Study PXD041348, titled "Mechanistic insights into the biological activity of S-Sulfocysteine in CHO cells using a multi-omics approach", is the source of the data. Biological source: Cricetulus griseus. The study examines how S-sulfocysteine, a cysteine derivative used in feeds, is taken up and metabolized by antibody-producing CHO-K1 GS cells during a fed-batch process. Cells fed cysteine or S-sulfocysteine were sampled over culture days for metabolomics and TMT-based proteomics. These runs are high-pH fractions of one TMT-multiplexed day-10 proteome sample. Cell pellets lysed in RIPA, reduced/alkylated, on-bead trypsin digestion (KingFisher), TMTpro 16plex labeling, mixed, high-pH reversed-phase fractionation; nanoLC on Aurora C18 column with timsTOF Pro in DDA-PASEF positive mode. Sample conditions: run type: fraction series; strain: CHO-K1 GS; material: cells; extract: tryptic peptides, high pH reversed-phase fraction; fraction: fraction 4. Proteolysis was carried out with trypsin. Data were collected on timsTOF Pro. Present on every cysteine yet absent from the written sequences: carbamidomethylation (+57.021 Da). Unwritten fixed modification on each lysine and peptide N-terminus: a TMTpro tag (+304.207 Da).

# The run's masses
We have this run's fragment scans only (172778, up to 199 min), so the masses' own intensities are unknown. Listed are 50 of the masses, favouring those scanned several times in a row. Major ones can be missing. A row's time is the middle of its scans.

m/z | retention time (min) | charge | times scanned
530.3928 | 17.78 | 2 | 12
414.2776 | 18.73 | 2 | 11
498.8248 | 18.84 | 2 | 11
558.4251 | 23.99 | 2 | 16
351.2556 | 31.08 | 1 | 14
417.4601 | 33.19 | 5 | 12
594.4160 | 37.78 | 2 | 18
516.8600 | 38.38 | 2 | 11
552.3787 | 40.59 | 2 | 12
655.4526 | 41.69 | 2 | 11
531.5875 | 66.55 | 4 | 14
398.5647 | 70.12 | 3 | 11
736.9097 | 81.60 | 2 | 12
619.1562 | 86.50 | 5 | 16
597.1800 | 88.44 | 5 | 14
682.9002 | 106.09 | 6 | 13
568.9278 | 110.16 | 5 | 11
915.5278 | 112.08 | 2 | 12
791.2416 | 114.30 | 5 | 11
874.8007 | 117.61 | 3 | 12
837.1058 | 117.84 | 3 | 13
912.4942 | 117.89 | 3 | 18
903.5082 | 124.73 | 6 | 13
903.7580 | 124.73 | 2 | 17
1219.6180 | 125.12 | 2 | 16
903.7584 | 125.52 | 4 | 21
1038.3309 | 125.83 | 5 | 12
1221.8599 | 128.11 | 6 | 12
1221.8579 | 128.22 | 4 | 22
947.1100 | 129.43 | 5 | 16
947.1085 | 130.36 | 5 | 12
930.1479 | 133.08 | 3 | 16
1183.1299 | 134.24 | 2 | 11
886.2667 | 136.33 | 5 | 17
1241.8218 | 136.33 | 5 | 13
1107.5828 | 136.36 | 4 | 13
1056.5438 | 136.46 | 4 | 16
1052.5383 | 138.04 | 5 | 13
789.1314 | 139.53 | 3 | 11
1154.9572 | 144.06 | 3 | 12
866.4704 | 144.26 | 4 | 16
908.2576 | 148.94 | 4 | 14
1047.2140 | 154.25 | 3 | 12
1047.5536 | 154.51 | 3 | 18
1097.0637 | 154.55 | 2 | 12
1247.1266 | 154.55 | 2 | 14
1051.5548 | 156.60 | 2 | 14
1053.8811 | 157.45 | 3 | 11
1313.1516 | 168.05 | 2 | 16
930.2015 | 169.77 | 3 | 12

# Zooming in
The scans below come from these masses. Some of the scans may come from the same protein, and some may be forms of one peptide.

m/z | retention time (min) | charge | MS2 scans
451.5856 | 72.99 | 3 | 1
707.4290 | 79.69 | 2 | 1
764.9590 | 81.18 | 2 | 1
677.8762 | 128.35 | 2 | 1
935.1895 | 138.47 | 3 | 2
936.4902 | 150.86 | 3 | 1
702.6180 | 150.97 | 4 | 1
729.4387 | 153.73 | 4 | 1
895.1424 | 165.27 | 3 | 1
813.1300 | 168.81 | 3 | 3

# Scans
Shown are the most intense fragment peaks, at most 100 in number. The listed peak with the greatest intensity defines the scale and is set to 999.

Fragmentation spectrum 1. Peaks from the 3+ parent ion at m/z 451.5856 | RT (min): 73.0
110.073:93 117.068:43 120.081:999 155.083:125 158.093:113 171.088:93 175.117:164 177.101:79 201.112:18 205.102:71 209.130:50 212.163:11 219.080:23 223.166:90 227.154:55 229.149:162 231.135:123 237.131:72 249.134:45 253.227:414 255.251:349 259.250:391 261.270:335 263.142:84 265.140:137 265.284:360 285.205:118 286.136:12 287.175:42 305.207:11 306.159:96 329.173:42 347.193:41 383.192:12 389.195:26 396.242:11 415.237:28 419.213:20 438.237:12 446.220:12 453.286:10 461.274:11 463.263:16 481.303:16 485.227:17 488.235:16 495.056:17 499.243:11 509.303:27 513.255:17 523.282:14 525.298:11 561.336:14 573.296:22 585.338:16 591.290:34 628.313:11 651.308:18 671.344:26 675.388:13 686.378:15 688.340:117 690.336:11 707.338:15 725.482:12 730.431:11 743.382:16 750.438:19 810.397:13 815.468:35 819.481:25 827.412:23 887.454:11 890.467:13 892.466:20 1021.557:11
Peptide call: GFRPGLDMR
Posterior probability: 98%
Marked peaks:
immonium F 120.08
y1-NH3+ 158.09
y1+ 175.12
y2+ 306.16
internal PGLD 383.19
a2+ 481.30
b2+ 509.30
y5+ 591.29
y6+ 688.34
b5+ 819.48
y7-NH3+ 827.41

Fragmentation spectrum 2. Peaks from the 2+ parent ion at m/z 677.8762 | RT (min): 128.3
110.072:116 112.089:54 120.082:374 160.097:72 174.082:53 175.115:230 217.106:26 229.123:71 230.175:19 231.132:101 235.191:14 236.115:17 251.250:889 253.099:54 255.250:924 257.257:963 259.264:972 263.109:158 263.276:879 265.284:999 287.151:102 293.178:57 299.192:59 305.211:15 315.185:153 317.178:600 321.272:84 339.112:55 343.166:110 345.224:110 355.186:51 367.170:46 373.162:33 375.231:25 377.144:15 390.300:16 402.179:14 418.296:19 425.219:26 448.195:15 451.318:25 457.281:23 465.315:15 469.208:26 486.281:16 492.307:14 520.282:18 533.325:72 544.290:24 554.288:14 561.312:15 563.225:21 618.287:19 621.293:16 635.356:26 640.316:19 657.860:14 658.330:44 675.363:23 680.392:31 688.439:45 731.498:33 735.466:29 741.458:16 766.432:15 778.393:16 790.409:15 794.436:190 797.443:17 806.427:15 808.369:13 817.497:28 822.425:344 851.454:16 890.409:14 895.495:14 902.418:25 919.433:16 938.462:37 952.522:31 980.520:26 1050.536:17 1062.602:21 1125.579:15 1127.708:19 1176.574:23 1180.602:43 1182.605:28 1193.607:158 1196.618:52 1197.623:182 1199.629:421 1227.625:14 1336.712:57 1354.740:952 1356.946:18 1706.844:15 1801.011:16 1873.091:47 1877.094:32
Peptide call: LDFNWVTR
Posterior probability: 90%
Marked peaks:
immonium F 120.08
y3+ 375.23
a1+ 390.30
b1+ 418.30
b2+ 533.33
y4-NH3+ 544.29
y4+ 561.31
y5-NH3+ 658.33
y5+ 675.36
b3+ 680.39
b4+ 794.44
y6+ 822.43
y7-H2O+ 919.43
a5+ 952.52
b5+ 980.52
prec+ 1354.74

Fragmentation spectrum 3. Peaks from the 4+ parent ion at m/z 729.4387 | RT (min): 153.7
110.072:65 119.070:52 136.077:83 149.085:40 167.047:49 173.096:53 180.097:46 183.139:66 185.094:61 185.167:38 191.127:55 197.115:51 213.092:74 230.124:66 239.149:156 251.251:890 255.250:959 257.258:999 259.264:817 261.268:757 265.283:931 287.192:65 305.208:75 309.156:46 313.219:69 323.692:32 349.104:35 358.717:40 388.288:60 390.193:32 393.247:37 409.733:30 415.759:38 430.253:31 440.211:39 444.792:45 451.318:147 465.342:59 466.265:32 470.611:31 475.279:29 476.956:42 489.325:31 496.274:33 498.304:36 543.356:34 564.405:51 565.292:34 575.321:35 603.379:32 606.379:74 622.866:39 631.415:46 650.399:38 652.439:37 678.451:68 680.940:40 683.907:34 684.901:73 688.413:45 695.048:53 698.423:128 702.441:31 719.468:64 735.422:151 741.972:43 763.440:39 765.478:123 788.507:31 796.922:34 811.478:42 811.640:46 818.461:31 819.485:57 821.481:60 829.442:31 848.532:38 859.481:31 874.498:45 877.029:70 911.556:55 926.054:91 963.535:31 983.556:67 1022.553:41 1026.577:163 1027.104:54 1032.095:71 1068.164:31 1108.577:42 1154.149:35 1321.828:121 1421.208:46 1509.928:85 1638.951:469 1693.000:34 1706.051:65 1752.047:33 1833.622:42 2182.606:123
Peptide call: TSLETQKLELVAEVSNLK
Posterior probability: 90%
Marked peaks:
y1+ 451.32
b2-H2O+ 475.28
y2+ 564.41
b3+ 606.38
y3+ 678.45
b4+ 735.42
y4+ 765.48
b9-NH3++ 811.48
b5-H2O+ 818.46
b11++ 926.05
b8+ 1509.93
b9+ 1638.95
b10+ 1752.05

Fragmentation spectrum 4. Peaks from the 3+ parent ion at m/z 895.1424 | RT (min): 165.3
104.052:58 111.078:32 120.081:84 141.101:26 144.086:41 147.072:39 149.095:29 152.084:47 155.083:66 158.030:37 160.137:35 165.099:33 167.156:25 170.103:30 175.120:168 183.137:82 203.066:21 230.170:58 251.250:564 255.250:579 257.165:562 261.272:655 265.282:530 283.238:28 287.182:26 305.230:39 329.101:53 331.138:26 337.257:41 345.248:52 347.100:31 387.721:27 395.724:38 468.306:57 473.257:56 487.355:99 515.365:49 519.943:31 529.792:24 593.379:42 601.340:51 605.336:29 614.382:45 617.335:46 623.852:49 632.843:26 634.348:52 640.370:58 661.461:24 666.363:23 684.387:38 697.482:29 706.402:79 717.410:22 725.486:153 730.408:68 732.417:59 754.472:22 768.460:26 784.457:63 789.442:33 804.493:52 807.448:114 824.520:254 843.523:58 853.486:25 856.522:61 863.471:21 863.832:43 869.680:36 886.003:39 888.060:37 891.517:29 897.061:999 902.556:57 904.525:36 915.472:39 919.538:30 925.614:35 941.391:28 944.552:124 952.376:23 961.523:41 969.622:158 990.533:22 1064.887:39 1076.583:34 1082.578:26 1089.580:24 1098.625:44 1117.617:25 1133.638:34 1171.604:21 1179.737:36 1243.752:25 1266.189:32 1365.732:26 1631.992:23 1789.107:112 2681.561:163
Peptide call: ATSAATLSCLGECLTLLQQSVR
Posterior probability: 90%
Marked peaks:
y1+ 175.12
y2-NH3+ 257.17
y5+ 617.34
b5+ 706.40
y6+ 730.41
b6-H2O+ 789.44
b6+ 807.45
y8+ 944.55

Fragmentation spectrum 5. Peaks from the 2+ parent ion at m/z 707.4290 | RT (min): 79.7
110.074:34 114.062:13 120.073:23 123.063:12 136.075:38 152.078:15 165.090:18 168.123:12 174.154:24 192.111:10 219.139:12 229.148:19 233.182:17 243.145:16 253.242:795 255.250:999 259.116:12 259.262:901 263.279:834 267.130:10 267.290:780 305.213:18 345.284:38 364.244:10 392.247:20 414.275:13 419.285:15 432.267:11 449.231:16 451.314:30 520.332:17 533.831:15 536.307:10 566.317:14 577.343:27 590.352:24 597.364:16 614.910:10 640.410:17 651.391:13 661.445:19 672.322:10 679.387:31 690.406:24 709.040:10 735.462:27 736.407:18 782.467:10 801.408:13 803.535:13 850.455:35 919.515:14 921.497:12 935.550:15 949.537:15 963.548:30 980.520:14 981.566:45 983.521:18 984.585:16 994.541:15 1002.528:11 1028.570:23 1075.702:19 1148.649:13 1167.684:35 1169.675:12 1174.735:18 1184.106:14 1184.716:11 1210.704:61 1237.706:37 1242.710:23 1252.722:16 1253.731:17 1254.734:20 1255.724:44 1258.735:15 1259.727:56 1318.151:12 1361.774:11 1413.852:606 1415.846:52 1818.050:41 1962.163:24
Peptide call: SSSLGNLK
Posterior probability: 90%
Marked peaks:
cleaved tag 305.21
a1+ 364.24
b1+ 392.25
y1+ 451.31
b3+ 566.32
a4+ 651.39
b4+ 679.39
y4+ 735.46
b5+ 736.41
b6+ 850.46
b7+ 963.55
prec+ 1413.85

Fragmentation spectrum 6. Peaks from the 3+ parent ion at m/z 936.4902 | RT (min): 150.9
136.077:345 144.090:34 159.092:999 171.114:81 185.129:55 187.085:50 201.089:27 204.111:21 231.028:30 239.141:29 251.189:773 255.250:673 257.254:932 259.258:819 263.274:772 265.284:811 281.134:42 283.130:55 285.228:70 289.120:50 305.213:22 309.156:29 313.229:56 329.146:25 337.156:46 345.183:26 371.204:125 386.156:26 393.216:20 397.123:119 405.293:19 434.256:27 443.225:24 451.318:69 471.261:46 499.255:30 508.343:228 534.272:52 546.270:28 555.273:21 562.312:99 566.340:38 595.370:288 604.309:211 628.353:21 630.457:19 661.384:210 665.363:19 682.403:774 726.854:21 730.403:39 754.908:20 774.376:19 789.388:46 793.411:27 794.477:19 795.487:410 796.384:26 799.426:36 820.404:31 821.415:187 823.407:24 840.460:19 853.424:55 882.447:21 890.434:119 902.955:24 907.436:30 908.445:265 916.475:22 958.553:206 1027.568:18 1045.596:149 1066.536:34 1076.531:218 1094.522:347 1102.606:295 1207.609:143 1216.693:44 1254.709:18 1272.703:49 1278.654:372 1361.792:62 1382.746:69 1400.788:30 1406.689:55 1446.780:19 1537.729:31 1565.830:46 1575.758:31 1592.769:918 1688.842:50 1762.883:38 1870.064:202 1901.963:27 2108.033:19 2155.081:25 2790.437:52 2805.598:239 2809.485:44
Peptide call: EQVCSWLAEQGLGSYLSSGK
Posterior probability: 99%
Marked peaks:
immonium Y 136.08
immonium W 159.09
internal GL 171.11
internal LA 185.13
internal AE 201.09
cleaved tag 305.21
internal AEQ 329.15
b1+ 434.26
y1+ 451.32
y6-NH3++ 471.26
y2+ 508.34
b2+ 562.31
y3+ 595.37
y10-NH3++ 628.35
b3+ 661.38
y4+ 682.40
y5+ 795.49
b4+ 821.42
b5-H2O+ 890.43
b5+ 908.45
y6+ 958.55
y7-H2O+ 1027.57
y7+ 1045.60
a6+ 1066.54
b6-H2O+ 1076.53
b6+ 1094.52
y8+ 1102.61
b7+ 1207.61
y10-H2O+ 1254.71
y10+ 1272.70
b8+ 1278.65
y11-H2O+ 1382.75
y11+ 1400.79
b11-NH3+ 1575.76
b11+ 1592.77
b12-NH3+ 1688.84
b13+ 1762.88
b16-H2O+ 2108.03

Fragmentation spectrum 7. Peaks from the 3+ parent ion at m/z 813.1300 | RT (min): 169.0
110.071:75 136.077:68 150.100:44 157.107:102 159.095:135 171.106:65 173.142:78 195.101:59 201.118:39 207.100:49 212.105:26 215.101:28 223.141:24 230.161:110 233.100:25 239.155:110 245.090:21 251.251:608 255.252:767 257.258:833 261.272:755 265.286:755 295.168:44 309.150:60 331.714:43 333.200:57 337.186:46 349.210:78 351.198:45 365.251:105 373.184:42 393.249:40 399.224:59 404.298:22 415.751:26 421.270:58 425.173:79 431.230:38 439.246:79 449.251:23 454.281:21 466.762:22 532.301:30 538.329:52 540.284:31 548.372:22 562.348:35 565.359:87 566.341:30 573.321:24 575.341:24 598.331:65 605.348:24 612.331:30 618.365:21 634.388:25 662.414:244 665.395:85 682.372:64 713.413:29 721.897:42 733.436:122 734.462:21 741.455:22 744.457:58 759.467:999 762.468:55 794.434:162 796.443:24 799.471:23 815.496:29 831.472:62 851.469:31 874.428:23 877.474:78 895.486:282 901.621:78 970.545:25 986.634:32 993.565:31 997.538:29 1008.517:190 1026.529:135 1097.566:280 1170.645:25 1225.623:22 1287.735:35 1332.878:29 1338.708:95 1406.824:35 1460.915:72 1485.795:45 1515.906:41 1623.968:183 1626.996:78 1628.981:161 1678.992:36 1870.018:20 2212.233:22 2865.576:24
Peptide call: FNVETMAQLLNIPPNK
Posterior probability: 99%
Marked peaks:
y3++ 331.71
a2+ 538.33
y2+ 565.36
y3+ 662.41
b3+ 665.40
y4-H2O+ 741.46
y4+ 759.47
b4+ 794.43
b5-H2O+ 877.47
b5+ 895.49
y15++ 993.57
b6-H2O+ 1008.52
b6+ 1026.53
b7+ 1097.57
b8+ 1225.62
b9+ 1338.71

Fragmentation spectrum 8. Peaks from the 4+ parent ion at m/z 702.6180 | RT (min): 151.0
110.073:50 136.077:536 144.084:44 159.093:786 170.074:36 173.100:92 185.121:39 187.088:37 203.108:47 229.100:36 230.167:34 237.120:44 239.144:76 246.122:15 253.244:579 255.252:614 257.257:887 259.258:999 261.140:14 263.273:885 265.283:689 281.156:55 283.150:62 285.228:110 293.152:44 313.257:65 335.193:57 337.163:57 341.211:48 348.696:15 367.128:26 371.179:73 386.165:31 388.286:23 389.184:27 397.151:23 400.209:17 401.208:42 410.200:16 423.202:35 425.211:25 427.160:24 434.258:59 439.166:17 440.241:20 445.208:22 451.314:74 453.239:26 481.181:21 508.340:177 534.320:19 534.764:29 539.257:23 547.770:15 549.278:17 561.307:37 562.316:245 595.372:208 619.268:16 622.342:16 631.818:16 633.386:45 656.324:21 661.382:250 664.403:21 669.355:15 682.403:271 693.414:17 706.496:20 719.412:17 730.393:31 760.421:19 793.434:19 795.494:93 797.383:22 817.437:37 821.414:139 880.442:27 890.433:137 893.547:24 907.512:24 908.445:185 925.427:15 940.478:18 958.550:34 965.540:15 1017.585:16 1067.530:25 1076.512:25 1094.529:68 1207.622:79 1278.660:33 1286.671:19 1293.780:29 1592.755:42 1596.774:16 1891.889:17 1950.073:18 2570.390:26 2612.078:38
Same neutral mass as scan 6, at another charge and at about the same time. Shared peaks include that scan's b8+, b11+, y1+, y2+, y3+, y4+, y5+ and y6+.
Peptide call: EQVCSWLAEQGLGSYLSSGK
Posterior probability: 99%
Marked peaks:
immonium Y 136.08
immonium W 159.09
internal AEQG 386.17
b1+ 434.26
y1+ 451.31
y2+ 508.34
a2+ 534.32
b2+ 562.32
y3+ 595.37
a3+ 633.39
b3+ 661.38
y4-H2O+ 664.40
y4+ 682.40
y5+ 795.49
b4+ 821.41
b5-H2O+ 890.43
b5+ 908.45
y6+ 958.55
b6-H2O+ 1076.51
b6+ 1094.53
b7+ 1207.62
b8+ 1278.66
b11+ 1592.76

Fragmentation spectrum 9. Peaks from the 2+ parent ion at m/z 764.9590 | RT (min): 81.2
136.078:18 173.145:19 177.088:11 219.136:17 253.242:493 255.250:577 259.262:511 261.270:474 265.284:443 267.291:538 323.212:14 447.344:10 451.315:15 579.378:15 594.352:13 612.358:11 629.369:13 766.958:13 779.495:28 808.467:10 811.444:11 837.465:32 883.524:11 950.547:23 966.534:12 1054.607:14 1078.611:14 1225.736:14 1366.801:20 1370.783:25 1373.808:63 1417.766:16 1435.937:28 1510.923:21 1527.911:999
Peptide call: GLSTSSLQK
Posterior probability: 80%
Other candidates: another sequence or form, probability 20%
Marked peaks:
y2+ 579.38
y4+ 779.50
b6+ 837.47
b7+ 950.55
y7+ 1054.61
b8+ 1078.61

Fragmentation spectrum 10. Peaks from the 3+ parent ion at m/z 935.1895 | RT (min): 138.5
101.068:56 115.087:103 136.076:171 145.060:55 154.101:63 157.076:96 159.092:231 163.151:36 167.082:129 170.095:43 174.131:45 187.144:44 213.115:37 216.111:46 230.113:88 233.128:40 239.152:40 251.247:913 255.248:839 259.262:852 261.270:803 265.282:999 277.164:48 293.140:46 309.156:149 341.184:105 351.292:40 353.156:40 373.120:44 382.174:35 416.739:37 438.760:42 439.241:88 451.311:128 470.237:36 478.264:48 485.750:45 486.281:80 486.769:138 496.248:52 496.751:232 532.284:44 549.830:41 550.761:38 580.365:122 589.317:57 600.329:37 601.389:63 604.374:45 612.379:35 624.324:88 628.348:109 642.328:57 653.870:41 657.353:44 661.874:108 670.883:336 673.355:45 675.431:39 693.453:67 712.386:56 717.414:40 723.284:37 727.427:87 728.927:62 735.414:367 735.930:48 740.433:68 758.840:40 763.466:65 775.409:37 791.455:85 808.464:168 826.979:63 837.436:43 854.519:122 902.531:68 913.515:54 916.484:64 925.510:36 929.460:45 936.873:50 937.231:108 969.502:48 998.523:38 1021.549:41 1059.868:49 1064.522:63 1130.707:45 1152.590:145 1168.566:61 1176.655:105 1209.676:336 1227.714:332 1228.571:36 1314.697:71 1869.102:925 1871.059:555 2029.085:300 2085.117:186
Peptide call: HWIISGQTLLQASQQDLEK
Posterior probability: 90%
Marked peaks:
immonium W 159.09
y1+ 451.31
y2+ 580.37
b2+ 628.35
b9-H2O++ 661.87
b9++ 670.88
y3-H2O+ 675.43
y3+ 693.45
b10++ 727.43
b11++ 791.46
y4+ 808.46
b12++ 826.98
b4+ 854.52
b14-H2O++ 925.51
b8-H2O+ 1209.68

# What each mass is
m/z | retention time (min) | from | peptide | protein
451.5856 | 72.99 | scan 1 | GFRPGLDMR | Ppfibp1
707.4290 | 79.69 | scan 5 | SSSLGNLK | Ppfibp1
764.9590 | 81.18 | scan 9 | GLSTSSLQK (uncertain) | Ppfibp1, if the peptide is right
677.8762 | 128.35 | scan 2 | LDFNWVTR | Ppfibp1
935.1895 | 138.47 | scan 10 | HWIISGQTLLQASQQDLEK | Ppfibp1
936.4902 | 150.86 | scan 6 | EQVCSWLAEQGLGSYLSSGK | Ppfibp1
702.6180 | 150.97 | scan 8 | EQVCSWLAEQGLGSYLSSGK | Ppfibp1
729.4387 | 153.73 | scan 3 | TSLETQKLELVAEVSNLK | Ppfibp1
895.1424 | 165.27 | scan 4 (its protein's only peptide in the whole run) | ATSAATLSCLGECLTLLQQSVR | Oxysterol-binding protein (A0A061I6A5) (rests on one peptide)
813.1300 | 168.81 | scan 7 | FNVETMAQLLNIPPNK | Ppfibp1

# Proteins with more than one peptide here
- Scans 1, 2, 3, 5, 6, 7, 8 and 10: 7 peptides of Liprin-beta-1 isoform X1 (Ppfibp1, A0A9J7H8G1). These scans cover residues 163-180, 439-446, 636-674, 705-712, 830-845 and 927-935 of its 997 residues. Scan 9 may belong here too.